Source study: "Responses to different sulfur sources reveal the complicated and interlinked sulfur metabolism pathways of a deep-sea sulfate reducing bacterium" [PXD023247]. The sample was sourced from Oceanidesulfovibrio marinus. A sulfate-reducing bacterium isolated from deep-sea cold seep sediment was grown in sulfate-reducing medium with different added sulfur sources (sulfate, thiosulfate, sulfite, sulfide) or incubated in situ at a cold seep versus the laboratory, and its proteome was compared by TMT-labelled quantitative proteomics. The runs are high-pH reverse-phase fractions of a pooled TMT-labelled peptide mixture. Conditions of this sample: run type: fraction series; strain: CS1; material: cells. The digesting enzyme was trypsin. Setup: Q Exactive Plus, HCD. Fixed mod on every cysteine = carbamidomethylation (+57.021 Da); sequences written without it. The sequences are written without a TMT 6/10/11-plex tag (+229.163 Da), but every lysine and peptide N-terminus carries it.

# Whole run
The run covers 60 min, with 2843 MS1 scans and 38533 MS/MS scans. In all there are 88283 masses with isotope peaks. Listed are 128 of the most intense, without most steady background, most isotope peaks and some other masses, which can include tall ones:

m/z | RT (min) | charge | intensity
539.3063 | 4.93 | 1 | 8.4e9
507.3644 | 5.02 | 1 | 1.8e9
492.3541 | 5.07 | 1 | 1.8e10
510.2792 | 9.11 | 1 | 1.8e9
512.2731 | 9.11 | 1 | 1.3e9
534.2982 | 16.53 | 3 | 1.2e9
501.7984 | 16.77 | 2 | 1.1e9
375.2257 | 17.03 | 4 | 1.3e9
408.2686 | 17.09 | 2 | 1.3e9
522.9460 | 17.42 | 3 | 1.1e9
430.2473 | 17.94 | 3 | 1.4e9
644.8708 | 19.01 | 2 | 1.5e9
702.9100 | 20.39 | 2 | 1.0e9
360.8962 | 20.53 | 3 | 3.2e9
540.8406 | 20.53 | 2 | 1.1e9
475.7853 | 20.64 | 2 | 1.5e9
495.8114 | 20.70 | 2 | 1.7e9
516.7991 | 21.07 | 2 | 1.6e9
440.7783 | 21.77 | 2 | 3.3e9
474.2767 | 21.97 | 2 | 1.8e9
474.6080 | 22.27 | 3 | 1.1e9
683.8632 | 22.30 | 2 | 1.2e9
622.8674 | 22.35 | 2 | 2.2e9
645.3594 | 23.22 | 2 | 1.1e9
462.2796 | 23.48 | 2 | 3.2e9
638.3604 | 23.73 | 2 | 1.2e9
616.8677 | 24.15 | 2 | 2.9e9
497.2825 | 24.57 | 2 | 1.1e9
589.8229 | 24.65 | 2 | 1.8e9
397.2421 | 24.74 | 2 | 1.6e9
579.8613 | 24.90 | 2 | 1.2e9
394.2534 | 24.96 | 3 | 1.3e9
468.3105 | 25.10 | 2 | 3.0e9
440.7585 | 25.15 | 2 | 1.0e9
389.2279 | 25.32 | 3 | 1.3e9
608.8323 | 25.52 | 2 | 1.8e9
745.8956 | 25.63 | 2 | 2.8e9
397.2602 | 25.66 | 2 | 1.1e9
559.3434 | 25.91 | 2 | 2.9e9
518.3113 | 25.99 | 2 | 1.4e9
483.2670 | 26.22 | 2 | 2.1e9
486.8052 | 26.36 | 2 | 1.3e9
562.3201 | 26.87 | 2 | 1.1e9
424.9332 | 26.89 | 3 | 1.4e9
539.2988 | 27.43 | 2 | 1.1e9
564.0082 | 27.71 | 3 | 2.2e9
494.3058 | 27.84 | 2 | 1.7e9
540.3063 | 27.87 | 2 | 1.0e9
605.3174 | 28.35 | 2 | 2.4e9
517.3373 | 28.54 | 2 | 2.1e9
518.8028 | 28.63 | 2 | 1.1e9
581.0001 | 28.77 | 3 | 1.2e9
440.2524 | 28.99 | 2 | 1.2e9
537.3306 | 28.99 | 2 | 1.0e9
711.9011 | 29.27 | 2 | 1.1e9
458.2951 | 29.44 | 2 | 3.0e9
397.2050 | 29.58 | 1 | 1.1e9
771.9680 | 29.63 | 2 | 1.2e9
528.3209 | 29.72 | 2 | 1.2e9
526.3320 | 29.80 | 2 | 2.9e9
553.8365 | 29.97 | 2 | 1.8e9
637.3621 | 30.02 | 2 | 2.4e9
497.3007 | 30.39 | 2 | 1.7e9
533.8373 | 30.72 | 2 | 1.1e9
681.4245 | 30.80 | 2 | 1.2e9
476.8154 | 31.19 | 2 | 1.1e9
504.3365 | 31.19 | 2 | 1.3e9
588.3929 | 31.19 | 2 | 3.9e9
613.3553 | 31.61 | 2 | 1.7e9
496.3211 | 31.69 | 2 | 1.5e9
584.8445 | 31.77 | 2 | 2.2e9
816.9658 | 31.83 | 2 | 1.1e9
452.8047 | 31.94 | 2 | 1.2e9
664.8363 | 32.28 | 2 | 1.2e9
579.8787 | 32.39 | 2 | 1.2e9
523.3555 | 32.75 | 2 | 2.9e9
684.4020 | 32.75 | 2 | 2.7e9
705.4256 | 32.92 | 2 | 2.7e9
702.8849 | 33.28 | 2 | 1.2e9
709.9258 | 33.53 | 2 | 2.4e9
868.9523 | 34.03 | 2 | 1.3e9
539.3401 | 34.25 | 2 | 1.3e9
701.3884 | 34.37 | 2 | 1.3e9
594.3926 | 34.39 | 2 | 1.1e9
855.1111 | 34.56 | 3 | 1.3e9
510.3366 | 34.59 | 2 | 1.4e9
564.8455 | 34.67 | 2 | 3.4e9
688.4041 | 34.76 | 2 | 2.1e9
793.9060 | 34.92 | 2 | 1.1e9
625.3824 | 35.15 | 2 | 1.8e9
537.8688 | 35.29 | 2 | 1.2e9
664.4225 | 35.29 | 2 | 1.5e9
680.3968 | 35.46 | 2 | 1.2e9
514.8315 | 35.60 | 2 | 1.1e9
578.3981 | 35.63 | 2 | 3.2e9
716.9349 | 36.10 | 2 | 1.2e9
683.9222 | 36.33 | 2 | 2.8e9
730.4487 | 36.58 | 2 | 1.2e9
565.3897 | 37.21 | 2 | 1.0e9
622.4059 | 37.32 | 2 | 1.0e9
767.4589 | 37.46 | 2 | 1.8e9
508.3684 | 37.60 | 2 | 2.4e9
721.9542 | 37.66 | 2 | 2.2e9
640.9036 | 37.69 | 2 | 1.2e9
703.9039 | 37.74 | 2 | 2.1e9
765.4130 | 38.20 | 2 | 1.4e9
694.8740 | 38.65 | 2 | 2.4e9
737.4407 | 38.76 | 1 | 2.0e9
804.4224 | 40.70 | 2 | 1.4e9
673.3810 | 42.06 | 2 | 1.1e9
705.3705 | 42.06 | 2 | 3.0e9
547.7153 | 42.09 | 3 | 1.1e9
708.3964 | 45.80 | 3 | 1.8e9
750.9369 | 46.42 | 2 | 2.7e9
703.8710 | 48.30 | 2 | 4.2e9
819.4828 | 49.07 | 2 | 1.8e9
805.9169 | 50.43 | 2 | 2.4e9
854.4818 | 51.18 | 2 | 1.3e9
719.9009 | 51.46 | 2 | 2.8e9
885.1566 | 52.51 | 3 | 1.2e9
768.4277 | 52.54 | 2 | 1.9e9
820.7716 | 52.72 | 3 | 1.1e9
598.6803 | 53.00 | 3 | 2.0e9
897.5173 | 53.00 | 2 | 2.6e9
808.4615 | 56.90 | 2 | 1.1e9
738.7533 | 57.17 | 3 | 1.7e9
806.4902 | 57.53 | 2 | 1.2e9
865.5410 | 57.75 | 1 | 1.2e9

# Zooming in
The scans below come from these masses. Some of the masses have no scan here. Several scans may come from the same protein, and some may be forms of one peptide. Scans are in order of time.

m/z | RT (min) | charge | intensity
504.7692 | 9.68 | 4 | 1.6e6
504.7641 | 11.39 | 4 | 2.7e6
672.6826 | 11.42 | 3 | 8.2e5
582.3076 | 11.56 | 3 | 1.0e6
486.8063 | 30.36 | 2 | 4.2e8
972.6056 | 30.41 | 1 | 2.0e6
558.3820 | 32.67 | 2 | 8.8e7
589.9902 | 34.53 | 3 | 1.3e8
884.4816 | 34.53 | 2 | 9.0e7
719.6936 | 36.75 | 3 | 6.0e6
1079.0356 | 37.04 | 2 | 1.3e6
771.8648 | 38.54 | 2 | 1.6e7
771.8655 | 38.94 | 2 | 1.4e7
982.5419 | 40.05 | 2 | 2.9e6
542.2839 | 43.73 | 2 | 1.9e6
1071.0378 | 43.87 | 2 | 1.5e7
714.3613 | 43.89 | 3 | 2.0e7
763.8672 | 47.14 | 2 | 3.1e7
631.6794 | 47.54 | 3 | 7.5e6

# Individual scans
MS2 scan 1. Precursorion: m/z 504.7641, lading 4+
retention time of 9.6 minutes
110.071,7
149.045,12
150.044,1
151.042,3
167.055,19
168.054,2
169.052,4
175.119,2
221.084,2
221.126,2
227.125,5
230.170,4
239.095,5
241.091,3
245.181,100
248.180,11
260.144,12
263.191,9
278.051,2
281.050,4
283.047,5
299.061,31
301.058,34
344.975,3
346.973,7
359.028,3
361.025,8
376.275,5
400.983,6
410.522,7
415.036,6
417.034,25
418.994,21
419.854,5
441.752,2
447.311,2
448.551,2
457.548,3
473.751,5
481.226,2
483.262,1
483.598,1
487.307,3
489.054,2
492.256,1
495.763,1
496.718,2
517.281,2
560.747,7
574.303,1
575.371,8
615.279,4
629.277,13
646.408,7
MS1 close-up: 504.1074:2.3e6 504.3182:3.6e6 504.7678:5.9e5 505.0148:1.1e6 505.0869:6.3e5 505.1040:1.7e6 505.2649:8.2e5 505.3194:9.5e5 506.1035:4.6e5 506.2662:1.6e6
Explained peaks:
| m/z | ion |
|---|---|
| 110.07 | immonium H |
| 230.17 | whole tag |
| 376.28 | y1 |
| 419.85 | b8^3+ |
| 447.31 | y2 |
| 457.55 | b9^3+ |
| 481.23 | b10^3+ |
| 487.31 | y3-NH3 |
| 496.72 | b6^2+ |
| 560.75 | b7^2+ |
| 575.37 | y4 |
| 629.28 | b8^2+ |
| 646.41 | y5 |
Best candidate: DRDSCEQHLAAGAK
Estimated probability: 0.90
From: Glyceraldehyde-3-phosphate dehydrogenase (gap, A0A6P1ZG86)

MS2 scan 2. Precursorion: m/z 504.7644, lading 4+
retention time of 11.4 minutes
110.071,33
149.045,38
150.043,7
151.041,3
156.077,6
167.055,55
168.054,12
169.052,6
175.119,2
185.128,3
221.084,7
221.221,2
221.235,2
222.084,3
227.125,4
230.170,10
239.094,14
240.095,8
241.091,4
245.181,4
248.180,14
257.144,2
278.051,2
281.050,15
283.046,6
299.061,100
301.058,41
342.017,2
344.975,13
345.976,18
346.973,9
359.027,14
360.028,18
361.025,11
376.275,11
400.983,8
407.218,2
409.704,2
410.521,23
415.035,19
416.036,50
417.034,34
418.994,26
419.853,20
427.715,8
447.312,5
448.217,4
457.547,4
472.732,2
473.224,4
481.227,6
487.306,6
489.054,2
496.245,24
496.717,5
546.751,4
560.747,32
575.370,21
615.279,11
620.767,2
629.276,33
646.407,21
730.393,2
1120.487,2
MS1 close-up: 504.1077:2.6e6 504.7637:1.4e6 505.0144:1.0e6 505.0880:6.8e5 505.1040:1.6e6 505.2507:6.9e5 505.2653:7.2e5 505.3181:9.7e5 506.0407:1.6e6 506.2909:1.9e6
Same precursor as scan 1, but 2 min later. The peaks in common include that scan's b8^2+, b8^3+, b9^3+, b10^3+, y1, y2, y4 and y5.
Explained peaks:
| m/z | ion |
|---|---|
| 110.07 | immonium H |
| 230.17 | whole tag |
| 376.28 | y1 |
| 419.85 | b8^3+ |
| 447.31 | y2 |
| 457.55 | b9^3+ |
| 481.23 | b10^3+ |
| 487.31 | y3-NH3 |
| 496.72 | b6^2+ |
| 560.75 | b7^2+ |
| 575.37 | y4 |
| 620.77 | b8-NH3^2+ |
| 629.28 | b8^2+ |
| 646.41 | y5 |
| 1120.49 | b7 |
Best candidate: DRDSCEQHLAAGAK
Estimated probability: 0.99
From: Glyceraldehyde-3-phosphate dehydrogenase (gap, A0A6P1ZG86)

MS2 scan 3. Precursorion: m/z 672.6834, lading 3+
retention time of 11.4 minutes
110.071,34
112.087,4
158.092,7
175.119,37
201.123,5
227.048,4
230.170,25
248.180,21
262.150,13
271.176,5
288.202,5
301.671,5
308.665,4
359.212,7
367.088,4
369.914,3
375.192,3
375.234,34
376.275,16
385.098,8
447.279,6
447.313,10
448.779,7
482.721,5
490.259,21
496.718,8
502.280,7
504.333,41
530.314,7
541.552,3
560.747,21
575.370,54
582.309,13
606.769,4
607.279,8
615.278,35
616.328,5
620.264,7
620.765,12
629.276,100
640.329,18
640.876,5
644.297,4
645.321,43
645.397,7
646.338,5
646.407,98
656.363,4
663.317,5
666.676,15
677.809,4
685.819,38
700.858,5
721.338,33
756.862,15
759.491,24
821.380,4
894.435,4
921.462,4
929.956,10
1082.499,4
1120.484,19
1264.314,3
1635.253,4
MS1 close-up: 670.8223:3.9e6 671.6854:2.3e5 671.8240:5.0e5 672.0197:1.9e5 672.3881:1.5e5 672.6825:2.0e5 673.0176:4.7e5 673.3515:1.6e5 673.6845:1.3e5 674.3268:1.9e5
The same neutral mass as scan 2, at another charge and at about the same time. The peaks in common include that scan's b6^2+, b7, b7^2+, b8^2+, y1, y2, y4 and y5.
Explained peaks:
| m/z | ion |
|---|---|
| 110.07 | immonium H |
| 112.09 | immonium R-NH3 |
| 230.17 | whole tag |
| 308.67 | b3^2+ |
| 376.28 | y1 |
| 447.31 | y2 |
| 448.78 | y7^2+ |
| 496.72 | b6^2+ |
| 504.33 | y3 |
| 560.75 | b7^2+ |
| 575.37 | y4 |
| 616.33 | b3 |
| 620.77 | b8-NH3^2+ |
| 629.28 | b8^2+ |
| 646.41 | y5 |
| 666.68 | precursor-H2O^3+ |
| 685.82 | b9^2+ |
| 700.86 | y11^2+ |
| 721.34 | b10^2+ |
| 756.86 | b11^2+ |
| 759.49 | y6 |
| 1120.48 | b7 |
Best candidate: DRDSCEQHLAAGAK
Estimated probability: 0.99
From: Glyceraldehyde-3-phosphate dehydrogenase (gap, A0A6P1ZG86)

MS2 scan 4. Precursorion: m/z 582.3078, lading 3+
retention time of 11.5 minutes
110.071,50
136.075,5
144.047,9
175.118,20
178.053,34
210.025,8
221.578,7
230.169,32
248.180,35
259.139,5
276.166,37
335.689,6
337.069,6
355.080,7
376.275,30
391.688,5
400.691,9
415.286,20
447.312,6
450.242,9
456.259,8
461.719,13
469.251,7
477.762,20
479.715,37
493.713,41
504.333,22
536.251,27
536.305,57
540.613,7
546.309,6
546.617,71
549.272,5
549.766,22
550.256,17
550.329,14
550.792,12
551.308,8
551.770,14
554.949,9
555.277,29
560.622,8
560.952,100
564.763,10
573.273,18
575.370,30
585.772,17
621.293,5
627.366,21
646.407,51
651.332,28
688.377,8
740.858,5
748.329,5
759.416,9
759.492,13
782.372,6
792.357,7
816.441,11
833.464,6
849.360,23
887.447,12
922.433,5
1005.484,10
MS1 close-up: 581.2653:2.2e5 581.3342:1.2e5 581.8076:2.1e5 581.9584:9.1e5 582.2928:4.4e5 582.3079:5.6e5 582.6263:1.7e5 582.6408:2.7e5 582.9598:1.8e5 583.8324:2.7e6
Against scan 1, this peptide measures about 271.13 Da lighter. The peaks in common include scan 1's y1, y2, y4 and y5. Moved by the same mass, divided by the ion's charge: that scan's b8^2+ to 493.71 (b6^2+ here).
Explained peaks:
| m/z | ion |
|---|---|
| 110.07 | immonium H |
| 230.17 | whole tag |
| 376.28 | y1 |
| 447.31 | y2 |
| 450.24 | int. QHLA |
| 493.71 | b6^2+ |
| 504.33 | y3 |
| 550.26 | b7^2+ |
| 575.37 | y4 |
| 585.77 | b8^2+ |
| 621.29 | b9^2+ |
| 646.41 | y5 |
| 759.49 | y6 |
| 849.36 | b5 |
Best candidate: DSCEQHLAAGAK
Estimated probability: 0.99
From: Glyceraldehyde-3-phosphate dehydrogenase (gap, A0A6P1ZG86)

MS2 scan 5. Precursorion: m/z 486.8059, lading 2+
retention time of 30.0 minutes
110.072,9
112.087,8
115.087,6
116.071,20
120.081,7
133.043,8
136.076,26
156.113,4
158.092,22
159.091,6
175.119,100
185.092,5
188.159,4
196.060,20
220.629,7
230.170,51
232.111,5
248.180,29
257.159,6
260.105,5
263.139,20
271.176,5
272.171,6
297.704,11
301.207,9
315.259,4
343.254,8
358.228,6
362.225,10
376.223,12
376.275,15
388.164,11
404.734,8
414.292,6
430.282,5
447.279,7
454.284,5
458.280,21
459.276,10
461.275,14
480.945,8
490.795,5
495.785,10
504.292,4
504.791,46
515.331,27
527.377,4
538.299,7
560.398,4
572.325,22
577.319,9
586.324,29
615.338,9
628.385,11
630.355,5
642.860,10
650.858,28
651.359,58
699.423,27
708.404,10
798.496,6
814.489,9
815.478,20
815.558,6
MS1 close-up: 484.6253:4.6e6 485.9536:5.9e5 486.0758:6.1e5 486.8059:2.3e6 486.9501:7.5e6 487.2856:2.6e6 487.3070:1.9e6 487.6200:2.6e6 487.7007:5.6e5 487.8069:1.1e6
Explained peaks:
| m/z | ion |
|---|---|
| 112.09 | immonium R-NH3 |
| 158.09 | y1-NH3 |
| 175.12 | y1 |
| 230.17 | whole tag |
| 257.16 | y2-NH3 |
| 315.26 | a1 |
| 343.25 | b1 |
| 430.28 | a2 |
| 458.28 | b2 |
| 515.33 | y5 |
| 628.39 | b4 |
| 630.36 | y6 |
| 699.42 | b5 |
| 798.50 | b6 |
Best candidate: LDGLAVR
Estimated probability: 0.95
From: Glyceraldehyde-3-phosphate dehydrogenase (gap, A0A6P1ZG86)

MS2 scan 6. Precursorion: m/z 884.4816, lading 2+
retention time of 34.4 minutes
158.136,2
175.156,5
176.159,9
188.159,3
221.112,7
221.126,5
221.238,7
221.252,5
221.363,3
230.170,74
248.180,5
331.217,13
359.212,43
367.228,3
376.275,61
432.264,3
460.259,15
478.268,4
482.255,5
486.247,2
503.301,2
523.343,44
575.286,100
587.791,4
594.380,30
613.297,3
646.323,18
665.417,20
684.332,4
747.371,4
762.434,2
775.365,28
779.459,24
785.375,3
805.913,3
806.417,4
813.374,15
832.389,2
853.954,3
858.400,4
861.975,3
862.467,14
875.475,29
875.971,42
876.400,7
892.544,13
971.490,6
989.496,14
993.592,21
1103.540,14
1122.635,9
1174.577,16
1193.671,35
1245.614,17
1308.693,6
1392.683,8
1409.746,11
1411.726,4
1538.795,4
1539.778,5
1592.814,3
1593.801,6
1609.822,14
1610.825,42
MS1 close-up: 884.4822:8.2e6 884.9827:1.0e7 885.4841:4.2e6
Explained peaks:
| m/z | ion |
|---|---|
| 230.17 | whole tag |
| 331.22 | a1 |
| 359.21 | b1 |
| 376.28 | y1 |
| 432.26 | a2 |
| 460.26 | b2 |
| 523.34 | y2 |
| 575.29 | b3 |
| 594.38 | y3 |
| 646.32 | b4 |
| 665.42 | y4 |
| 747.37 | a5 |
| 762.43 | y5-NH3 |
| 775.37 | b5 |
| 779.46 | y5 |
| 858.40 | b6-H2O |
| 875.48 | precursor-H2O^2+ |
| 875.97 | precursor-NH3^2+ |
| 892.54 | y6 |
| 971.49 | b7-H2O |
| 989.50 | b7 |
| 993.59 | y7 |
| 1103.54 | b8 |
| 1122.64 | y8 |
| 1174.58 | b9 |
| 1193.67 | y9 |
| 1245.61 | b10 |
| 1308.69 | y10 |
| 1392.68 | b11 |
| 1409.75 | y11 |
Best candidate: ETDAETLNAAFK
Estimated probability: 0.99
From: Glyceraldehyde-3-phosphate dehydrogenase (gap, A0A6P1ZG86)

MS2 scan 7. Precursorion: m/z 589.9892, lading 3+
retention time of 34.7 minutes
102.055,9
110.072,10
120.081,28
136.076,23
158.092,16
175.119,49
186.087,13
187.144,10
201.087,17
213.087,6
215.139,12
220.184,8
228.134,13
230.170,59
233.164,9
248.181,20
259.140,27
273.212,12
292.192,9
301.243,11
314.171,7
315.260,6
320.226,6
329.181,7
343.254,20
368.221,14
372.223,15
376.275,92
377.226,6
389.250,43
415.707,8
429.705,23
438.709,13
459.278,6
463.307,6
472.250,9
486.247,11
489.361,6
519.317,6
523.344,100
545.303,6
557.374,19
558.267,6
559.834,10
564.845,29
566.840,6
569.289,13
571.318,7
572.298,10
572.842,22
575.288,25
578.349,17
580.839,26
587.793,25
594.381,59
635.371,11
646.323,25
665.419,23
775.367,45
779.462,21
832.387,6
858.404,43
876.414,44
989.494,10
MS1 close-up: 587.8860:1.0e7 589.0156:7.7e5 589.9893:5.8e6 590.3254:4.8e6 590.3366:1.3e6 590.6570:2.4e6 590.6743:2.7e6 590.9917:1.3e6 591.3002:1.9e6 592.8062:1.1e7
Same neutral mass as scan 6, in a different charge state and at about the same time. Shared peaks include that scan's b4, b5, b7, y1, y2, y3, y4 and y5.
Explained peaks:
| m/z | ion |
|---|---|
| 102.06 | immonium E |
| 120.08 | immonium F |
| 158.09 | int. NA-CO |
| 186.09 | int. NA |
| 187.14 | int. TL-CO |
| 201.09 | int. AE |
| 215.14 | int. TL |
| 228.13 | int. LN |
| 230.17 | whole tag |
| 329.18 | int. TLN |
| 376.28 | y1 |
| 523.34 | y2 |
| 575.29 | b3 |
| 594.38 | y3 |
| 646.32 | b4 |
| 665.42 | y4 |
| 775.37 | b5 |
| 779.46 | y5 |
| 858.40 | b6-H2O |
| 876.41 | b6 |
| 989.49 | b7 |
Best candidate: ETDAETLNAAFK
Estimated probability: 0.99
From: Glyceraldehyde-3-phosphate dehydrogenase (gap, A0A6P1ZG86)

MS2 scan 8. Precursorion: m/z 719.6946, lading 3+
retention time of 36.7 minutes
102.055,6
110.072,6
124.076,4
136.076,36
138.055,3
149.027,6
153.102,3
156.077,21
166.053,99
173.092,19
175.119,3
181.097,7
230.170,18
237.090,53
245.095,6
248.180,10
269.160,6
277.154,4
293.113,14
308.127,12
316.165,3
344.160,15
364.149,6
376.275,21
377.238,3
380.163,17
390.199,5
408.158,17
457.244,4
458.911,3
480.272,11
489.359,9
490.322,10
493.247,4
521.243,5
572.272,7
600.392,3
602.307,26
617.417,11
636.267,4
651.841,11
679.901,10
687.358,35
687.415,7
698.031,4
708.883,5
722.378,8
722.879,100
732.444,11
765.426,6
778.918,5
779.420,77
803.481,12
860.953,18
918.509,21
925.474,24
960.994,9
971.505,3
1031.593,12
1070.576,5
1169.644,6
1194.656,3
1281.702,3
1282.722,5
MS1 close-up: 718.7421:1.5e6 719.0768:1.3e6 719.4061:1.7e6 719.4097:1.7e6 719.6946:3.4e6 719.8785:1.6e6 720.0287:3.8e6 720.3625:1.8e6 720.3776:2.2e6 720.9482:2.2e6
Explained peaks:
| m/z | ion |
|---|---|
| 102.06 | immonium E |
| 136.08 | immonium Y |
| 166.05 | y1 |
| 173.09 | y2-CH4SO |
| 230.17 | whole tag |
| 237.09 | y2 |
| 277.15 | int. IY |
| 293.11 | int. YE |
| 308.13 | y3 |
| 364.15 | int. YEA |
| 390.20 | b1 |
| 480.27 | b4^2+ |
| 602.31 | b6^2+ |
| 651.84 | b7^2+ |
| 687.36 | b8^2+ |
| 722.88 | b9^2+ |
| 779.42 | b10^2+ |
| 860.95 | b11^2+ |
| 925.47 | b12^2+ |
| 960.99 | b13^2+ |
| 1070.58 | b5-H2O |
Best candidate: CPKDEDVAAIYEAAM[+15.9949]
Estimated probability: 0.99
From: Iron-containing alcohol dehydrogenase (DQK91_21595, A0A6P1Z9T4)

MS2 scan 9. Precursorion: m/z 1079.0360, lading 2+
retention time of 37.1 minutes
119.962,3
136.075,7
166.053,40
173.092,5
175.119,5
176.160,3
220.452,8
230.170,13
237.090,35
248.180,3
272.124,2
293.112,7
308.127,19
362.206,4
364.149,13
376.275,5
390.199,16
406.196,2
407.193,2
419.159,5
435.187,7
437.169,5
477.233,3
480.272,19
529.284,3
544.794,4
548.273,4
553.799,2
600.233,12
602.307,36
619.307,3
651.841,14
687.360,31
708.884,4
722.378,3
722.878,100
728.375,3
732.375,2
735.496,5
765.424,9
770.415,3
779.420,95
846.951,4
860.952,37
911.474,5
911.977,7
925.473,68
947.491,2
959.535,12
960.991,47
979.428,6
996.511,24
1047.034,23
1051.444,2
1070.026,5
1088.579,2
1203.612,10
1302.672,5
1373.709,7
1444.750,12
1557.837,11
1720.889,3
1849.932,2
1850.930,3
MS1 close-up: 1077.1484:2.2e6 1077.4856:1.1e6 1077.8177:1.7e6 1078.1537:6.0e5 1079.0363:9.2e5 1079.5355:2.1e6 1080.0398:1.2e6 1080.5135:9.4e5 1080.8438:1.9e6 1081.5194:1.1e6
The same neutral mass as scan 8, in a different charge state and at about the same time. Shared peaks include that scan's b9^2+, b10^2+, b11^2+, b12^2+, b13^2+, y1, y2 and y3.
Explained peaks:
| m/z | ion |
|---|---|
| 136.08 | immonium Y |
| 166.05 | y1 |
| 173.09 | y2-CH4SO |
| 230.17 | whole tag |
| 237.09 | y2 |
| 272.12 | int. EAA |
| 293.11 | int. YE |
| 308.13 | y3 |
| 362.21 | a1 |
| 364.15 | int. YEA |
| 390.20 | b1 |
| 406.20 | int. IYE |
| 419.16 | y4-H2O |
| 435.19 | int. YEAA |
| 437.17 | y4 |
| 477.23 | int. AIYE |
| 600.23 | y5 |
| 651.84 | b7^2+ |
| 687.36 | b8^2+ |
| 722.88 | b9^2+ |
| 770.42 | b10-H2O^2+ |
| 779.42 | b10^2+ |
| 860.95 | b11^2+ |
| 925.47 | b12^2+ |
| 959.54 | b4 |
| 960.99 | b13^2+ |
| 996.51 | b14^2+ |
| 1047.03 | precursor-CH4SO^2+ |
| 1070.03 | precursor-H2O^2+ |
| 1088.58 | b5 |
| 1203.61 | b6 |
| 1302.67 | b7 |
| 1373.71 | b8 |
| 1444.75 | b9 |
| 1557.84 | b10 |
| 1720.89 | b11 |
| 1849.93 | b12 |
| 1850.93 | b12 M+1 |
Best candidate: CPKDEDVAAIYEAAM[+15.9949]
Estimated probability: 0.99
From: Iron-containing alcohol dehydrogenase (DQK91_21595, A0A6P1Z9T4)

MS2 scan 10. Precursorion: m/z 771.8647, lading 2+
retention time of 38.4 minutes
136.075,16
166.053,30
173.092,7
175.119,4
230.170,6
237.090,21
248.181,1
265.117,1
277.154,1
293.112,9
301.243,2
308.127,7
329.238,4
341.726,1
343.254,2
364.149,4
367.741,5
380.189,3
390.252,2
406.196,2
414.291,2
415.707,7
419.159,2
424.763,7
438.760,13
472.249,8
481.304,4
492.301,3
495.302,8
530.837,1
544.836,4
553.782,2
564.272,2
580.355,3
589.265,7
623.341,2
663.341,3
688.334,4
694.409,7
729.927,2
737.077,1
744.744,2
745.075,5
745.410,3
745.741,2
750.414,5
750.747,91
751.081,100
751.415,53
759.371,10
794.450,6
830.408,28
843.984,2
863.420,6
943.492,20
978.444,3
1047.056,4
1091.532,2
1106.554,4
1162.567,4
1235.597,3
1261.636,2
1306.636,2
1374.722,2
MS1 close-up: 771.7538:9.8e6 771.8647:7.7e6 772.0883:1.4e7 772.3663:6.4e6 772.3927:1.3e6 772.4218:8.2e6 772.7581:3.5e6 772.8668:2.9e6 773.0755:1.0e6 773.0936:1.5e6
Against scan 9, the neutral mass is about 614.34 Da lighter. Recurring here: that scan's y1, y2 and y3. Shifted by that mass: that scan's b6 to 589.27 (b3 here), b7 to 688.33 (b4 here), b8 to 759.37 (b5 here), b9 to 830.41 (b6 here), b10 to 943.49 (b7 here).
Explained peaks:
| m/z | ion |
|---|---|
| 136.08 | immonium Y |
| 166.05 | y1 |
| 173.09 | y2-CH4SO |
| 230.17 | whole tag |
| 237.09 | y2 |
| 308.13 | y3 |
| 364.15 | int. YEA |
| 406.20 | int. IYE |
| 419.16 | y4-H2O |
| 589.27 | b3 |
| 688.33 | b4 |
| 759.37 | b5 |
| 830.41 | b6 |
| 943.49 | b7 |
| 1106.55 | b8 |
| 1235.60 | b9 |
| 1306.64 | b10 |
Best candidate: DEDVAAIYEAAM[+15.9949]
Estimated probability: 0.99
From: Iron-containing alcohol dehydrogenase (DQK91_21595, A0A6P1Z9T4)

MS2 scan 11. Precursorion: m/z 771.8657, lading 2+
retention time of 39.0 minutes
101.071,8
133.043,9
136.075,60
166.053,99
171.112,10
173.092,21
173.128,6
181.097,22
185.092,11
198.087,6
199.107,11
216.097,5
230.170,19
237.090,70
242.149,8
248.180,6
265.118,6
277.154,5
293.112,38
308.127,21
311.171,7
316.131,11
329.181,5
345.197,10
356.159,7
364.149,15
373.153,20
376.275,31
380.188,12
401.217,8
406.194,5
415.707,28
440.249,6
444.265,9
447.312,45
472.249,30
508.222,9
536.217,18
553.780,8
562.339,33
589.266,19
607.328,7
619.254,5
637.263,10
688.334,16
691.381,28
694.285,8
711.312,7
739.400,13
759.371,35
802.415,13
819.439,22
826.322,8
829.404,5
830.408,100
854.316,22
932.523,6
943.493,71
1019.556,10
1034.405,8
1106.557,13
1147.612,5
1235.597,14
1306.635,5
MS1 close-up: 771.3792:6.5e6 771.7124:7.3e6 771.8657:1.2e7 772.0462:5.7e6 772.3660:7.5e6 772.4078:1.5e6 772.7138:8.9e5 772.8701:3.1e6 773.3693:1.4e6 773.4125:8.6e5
The same precursor as scan 10. The peaks in common include that scan's b6, b7, b8, b9, b10, y1, y2 and y3.
Explained peaks:
| m/z | ion |
|---|---|
| 136.08 | immonium Y |
| 166.05 | y1 |
| 171.11 | int. VA |
| 173.09 | y2-CH4SO |
| 230.17 | whole tag |
| 237.09 | y2 |
| 242.15 | int. VAA |
| 265.12 | int. YE-CO |
| 277.15 | int. IY |
| 293.11 | int. YE |
| 308.13 | y3 |
| 345.20 | b1 |
| 364.15 | int. YEA |
| 406.19 | int. IYE |
| 589.27 | b3 |
| 688.33 | b4 |
| 759.37 | b5 |
| 802.42 | a6 |
| 830.41 | b6 |
| 943.49 | b7 |
| 1106.56 | b8 |
| 1235.60 | b9 |
| 1306.64 | b10 |
Best candidate: DEDVAAIYEAAM[+15.9949]
Estimated probability: 0.99
From: Iron-containing alcohol dehydrogenase (DQK91_21595, A0A6P1Z9T4)

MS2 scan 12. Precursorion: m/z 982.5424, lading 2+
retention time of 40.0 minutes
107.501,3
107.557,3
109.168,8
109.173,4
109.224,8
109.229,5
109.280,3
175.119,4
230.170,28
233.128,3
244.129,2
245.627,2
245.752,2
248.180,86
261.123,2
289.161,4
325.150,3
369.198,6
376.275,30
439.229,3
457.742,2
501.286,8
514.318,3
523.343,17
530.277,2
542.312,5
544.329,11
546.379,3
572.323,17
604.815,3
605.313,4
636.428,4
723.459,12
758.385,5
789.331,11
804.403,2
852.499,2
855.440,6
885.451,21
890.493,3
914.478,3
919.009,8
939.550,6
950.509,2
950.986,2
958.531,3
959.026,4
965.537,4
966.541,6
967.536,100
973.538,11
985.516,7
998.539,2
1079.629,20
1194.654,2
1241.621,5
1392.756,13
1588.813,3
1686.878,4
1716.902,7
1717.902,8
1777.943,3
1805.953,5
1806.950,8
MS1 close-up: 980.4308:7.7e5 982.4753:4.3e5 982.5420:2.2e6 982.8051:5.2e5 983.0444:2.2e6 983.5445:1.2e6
Explained peaks: none
Best candidate: not identified

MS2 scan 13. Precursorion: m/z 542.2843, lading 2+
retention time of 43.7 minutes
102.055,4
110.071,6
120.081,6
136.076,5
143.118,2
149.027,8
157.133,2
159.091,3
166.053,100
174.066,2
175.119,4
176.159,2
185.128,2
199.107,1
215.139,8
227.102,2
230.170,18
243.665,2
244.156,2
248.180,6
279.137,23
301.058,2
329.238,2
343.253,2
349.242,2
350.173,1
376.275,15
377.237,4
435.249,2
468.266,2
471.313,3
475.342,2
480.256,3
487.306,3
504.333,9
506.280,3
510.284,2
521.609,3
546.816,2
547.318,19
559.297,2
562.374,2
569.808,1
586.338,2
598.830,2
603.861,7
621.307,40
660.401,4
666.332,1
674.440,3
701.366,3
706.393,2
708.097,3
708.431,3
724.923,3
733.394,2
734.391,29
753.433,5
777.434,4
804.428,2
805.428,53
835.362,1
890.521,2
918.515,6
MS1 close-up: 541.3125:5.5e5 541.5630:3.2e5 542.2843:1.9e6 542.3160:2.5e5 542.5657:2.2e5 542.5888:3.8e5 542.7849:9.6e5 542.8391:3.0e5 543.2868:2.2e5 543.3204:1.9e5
Explained peaks:
| m/z | ion |
|---|---|
| 102.06 | immonium E |
| 120.08 | immonium F |
| 157.13 | int. IA-CO |
| 166.05 | y1 |
| 185.13 | int. IA |
| 215.14 | y2-CH4SO |
| 230.17 | whole tag |
| 279.14 | y2 |
| 349.24 | a1 |
| 350.17 | y3 |
| 377.24 | b1 |
| 506.28 | b2 |
| 510.28 | precursor-CH4SO^2+ |
| 621.31 | b3 |
| 706.39 | a4 |
| 734.39 | b4 |
| 777.43 | a5 |
| 805.43 | b5 |
| 890.52 | a6 |
| 918.52 | b6 |
Best candidate: FEDIAIM[+15.9949]
Estimated probability: 0.99
From: Iron-containing alcohol dehydrogenase (DQK91_21595, A0A6P1Z9T4)

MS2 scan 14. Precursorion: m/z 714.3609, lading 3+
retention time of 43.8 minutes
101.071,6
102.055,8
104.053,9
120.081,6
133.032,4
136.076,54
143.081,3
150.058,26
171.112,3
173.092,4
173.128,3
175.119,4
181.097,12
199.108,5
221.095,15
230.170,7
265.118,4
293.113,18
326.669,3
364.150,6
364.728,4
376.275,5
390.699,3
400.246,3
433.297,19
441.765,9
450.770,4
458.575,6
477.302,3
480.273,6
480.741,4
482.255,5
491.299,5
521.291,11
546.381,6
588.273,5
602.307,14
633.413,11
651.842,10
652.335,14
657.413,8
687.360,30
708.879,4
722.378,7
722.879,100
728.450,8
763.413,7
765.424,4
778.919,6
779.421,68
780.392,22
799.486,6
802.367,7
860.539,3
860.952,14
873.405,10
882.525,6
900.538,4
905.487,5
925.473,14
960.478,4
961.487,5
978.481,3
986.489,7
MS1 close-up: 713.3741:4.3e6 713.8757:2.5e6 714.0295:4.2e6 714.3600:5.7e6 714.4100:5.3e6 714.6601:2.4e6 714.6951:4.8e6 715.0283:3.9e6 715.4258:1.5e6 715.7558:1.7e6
Compared with scan 9, the neutral mass is about 16.00 Da lighter. Shared peaks include scan 9's b7^2+, b8^2+, b9^2+, b10^2+, b11^2+ and b12^2+. Shifted by that mass: scan 9's y1 to 150.06, y2 to 221.10.
Explained peaks:
| m/z | ion |
|---|---|
| 102.06 | immonium E |
| 104.05 | immonium M |
| 136.08 | immonium Y |
| 143.08 | int. AA |
| 150.06 | y1 |
| 171.11 | int. VA |
| 221.10 | y2 |
| 230.17 | whole tag |
| 265.12 | int. YE-CO |
| 293.11 | int. YE |
| 364.15 | int. YEA |
| 480.27 | b4^2+ |
| 602.31 | b6^2+ |
| 651.84 | b7^2+ |
| 687.36 | b8^2+ |
| 722.88 | b9^2+ |
| 779.42 | b10^2+ |
| 860.95 | b11^2+ |
| 925.47 | b12^2+ |
Best candidate: CPKDEDVAAIYEAAM
Estimated probability: 0.99
From: Iron-containing alcohol dehydrogenase (DQK91_21595, A0A6P1Z9T4)

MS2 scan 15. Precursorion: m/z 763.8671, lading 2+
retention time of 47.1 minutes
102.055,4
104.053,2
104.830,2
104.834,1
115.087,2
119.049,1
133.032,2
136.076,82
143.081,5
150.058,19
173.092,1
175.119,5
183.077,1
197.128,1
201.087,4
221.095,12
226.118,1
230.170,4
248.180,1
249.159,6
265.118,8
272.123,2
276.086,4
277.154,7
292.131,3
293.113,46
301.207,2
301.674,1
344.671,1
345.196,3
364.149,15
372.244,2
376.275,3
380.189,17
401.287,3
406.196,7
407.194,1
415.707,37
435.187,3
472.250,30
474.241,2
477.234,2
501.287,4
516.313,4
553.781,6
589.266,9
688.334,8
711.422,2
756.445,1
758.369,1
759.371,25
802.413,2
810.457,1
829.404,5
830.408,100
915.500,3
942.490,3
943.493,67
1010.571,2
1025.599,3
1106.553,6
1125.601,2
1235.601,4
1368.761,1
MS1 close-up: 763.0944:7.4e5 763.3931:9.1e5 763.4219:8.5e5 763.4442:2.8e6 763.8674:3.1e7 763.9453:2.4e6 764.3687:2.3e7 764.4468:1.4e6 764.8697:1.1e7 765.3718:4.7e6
Relative to scan 10, the neutral mass is about 16.00 Da lighter. Recurring here: that scan's b3, b4, b5, b6, b7, b8 and b9. Moved by the same mass: scan 10's y1 to 150.06, y2 to 221.10, y3 to 292.13.
Explained peaks:
| m/z | ion |
|---|---|
| 102.06 | immonium E |
| 104.05 | immonium M |
| 115.09 | int. AA-CO |
| 136.08 | immonium Y |
| 143.08 | int. AA |
| 150.06 | y1 |
| 173.09 | int. EA-CO |
| 183.08 | int. EA-H2O |
| 201.09 | int. EA |
| 221.10 | y2 |
| 230.17 | whole tag |
| 249.16 | int. IY-CO |
| 265.12 | int. YE-CO |
| 272.12 | int. EAA |
| 277.15 | int. IY |
| 292.13 | y3 |
| 293.11 | int. YE |
| 345.20 | b1 |
| 364.15 | int. YEA |
| 406.20 | int. IYE |
| 435.19 | int. YEAA |
| 474.24 | b2 |
| 477.23 | int. AIYE |
| 589.27 | b3 |
| 688.33 | b4 |
| 759.37 | b5 |
| 802.41 | a6 |
| 830.41 | b6 |
| 915.50 | a7 |
| 943.49 | b7 |
| 1106.55 | b8 |
| 1235.60 | b9 |
Best candidate: DEDVAAIYEAAM
Estimated probability: 0.99
From: Iron-containing alcohol dehydrogenase (DQK91_21595, A0A6P1Z9T4)
Likely also present: AAEPLIADDLLR [z=2] - y1 175.12, b2 372.24, y3 401.29, b3 501.29, y4 516.31, b5 711.42, b8 1010.57, y9 1025.60, b9 1125.60

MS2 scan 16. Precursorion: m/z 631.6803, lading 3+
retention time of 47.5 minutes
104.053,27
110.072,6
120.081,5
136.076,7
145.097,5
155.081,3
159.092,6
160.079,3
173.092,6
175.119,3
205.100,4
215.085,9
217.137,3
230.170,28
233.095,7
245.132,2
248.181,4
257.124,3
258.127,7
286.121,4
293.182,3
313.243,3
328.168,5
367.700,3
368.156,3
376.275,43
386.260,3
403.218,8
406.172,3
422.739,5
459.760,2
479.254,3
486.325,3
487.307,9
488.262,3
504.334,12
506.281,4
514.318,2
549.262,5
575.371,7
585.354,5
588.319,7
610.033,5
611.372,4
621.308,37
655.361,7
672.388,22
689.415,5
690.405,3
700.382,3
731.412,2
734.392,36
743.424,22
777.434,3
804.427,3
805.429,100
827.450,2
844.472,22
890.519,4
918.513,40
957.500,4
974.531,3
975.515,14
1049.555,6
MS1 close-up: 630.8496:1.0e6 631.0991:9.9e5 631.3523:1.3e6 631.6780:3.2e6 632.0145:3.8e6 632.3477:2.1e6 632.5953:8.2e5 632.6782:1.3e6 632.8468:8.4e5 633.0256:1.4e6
Explained peaks: none
Best candidate: no reliable match

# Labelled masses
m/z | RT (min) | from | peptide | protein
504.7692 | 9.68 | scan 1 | DRDSCEQHLAAGAK | gap
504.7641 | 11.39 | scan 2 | DRDSCEQHLAAGAK | gap
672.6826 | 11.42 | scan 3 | DRDSCEQHLAAGAK | gap
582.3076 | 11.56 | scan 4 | DSCEQHLAAGAK | gap
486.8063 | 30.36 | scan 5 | LDGLAVR | gap
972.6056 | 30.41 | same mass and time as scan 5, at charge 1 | LDGLAVR | gap
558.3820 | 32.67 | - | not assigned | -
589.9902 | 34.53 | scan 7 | ETDAETLNAAFK | gap
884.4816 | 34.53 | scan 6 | ETDAETLNAAFK | gap
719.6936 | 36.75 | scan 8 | CPKDEDVAAIYEAAM[+15.9949] | Iron-containing alcohol dehydrogenase (A0A6P1Z9T4)
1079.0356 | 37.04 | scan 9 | CPKDEDVAAIYEAAM[+15.9949] | Iron-containing alcohol dehydrogenase (A0A6P1Z9T4)
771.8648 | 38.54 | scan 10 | DEDVAAIYEAAM[+15.9949] | Iron-containing alcohol dehydrogenase (A0A6P1Z9T4)
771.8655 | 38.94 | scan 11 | DEDVAAIYEAAM[+15.9949] | Iron-containing alcohol dehydrogenase (A0A6P1Z9T4)
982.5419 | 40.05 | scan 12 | not assigned | -
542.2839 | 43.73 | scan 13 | FEDIAIM[+15.9949] | Iron-containing alcohol dehydrogenase (A0A6P1Z9T4)
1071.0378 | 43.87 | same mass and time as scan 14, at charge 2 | CPKDEDVAAIYEAAM | Iron-containing alcohol dehydrogenase (A0A6P1Z9T4)
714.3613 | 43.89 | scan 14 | CPKDEDVAAIYEAAM | Iron-containing alcohol dehydrogenase (A0A6P1Z9T4)
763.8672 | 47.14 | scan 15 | DEDVAAIYEAAM | Iron-containing alcohol dehydrogenase (A0A6P1Z9T4)
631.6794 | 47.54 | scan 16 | not assigned | -

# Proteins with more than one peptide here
- Scans 1, 2, 3, 4, 5, 6 and 7: 4 peptides of Glyceraldehyde-3-phosphate dehydrogenase (gap, A0A6P1ZG86). These scans cover residues 102-115, 228-234 and 252-263 of its 331 residues.
- Scans 8, 9, 10, 11, 13, 14 and 15: 3 peptides of Iron-containing alcohol dehydrogenase (DQK91_21595, A0A6P1Z9T4). These scans cover residues 357-363 and 379-393 of its 393 residues.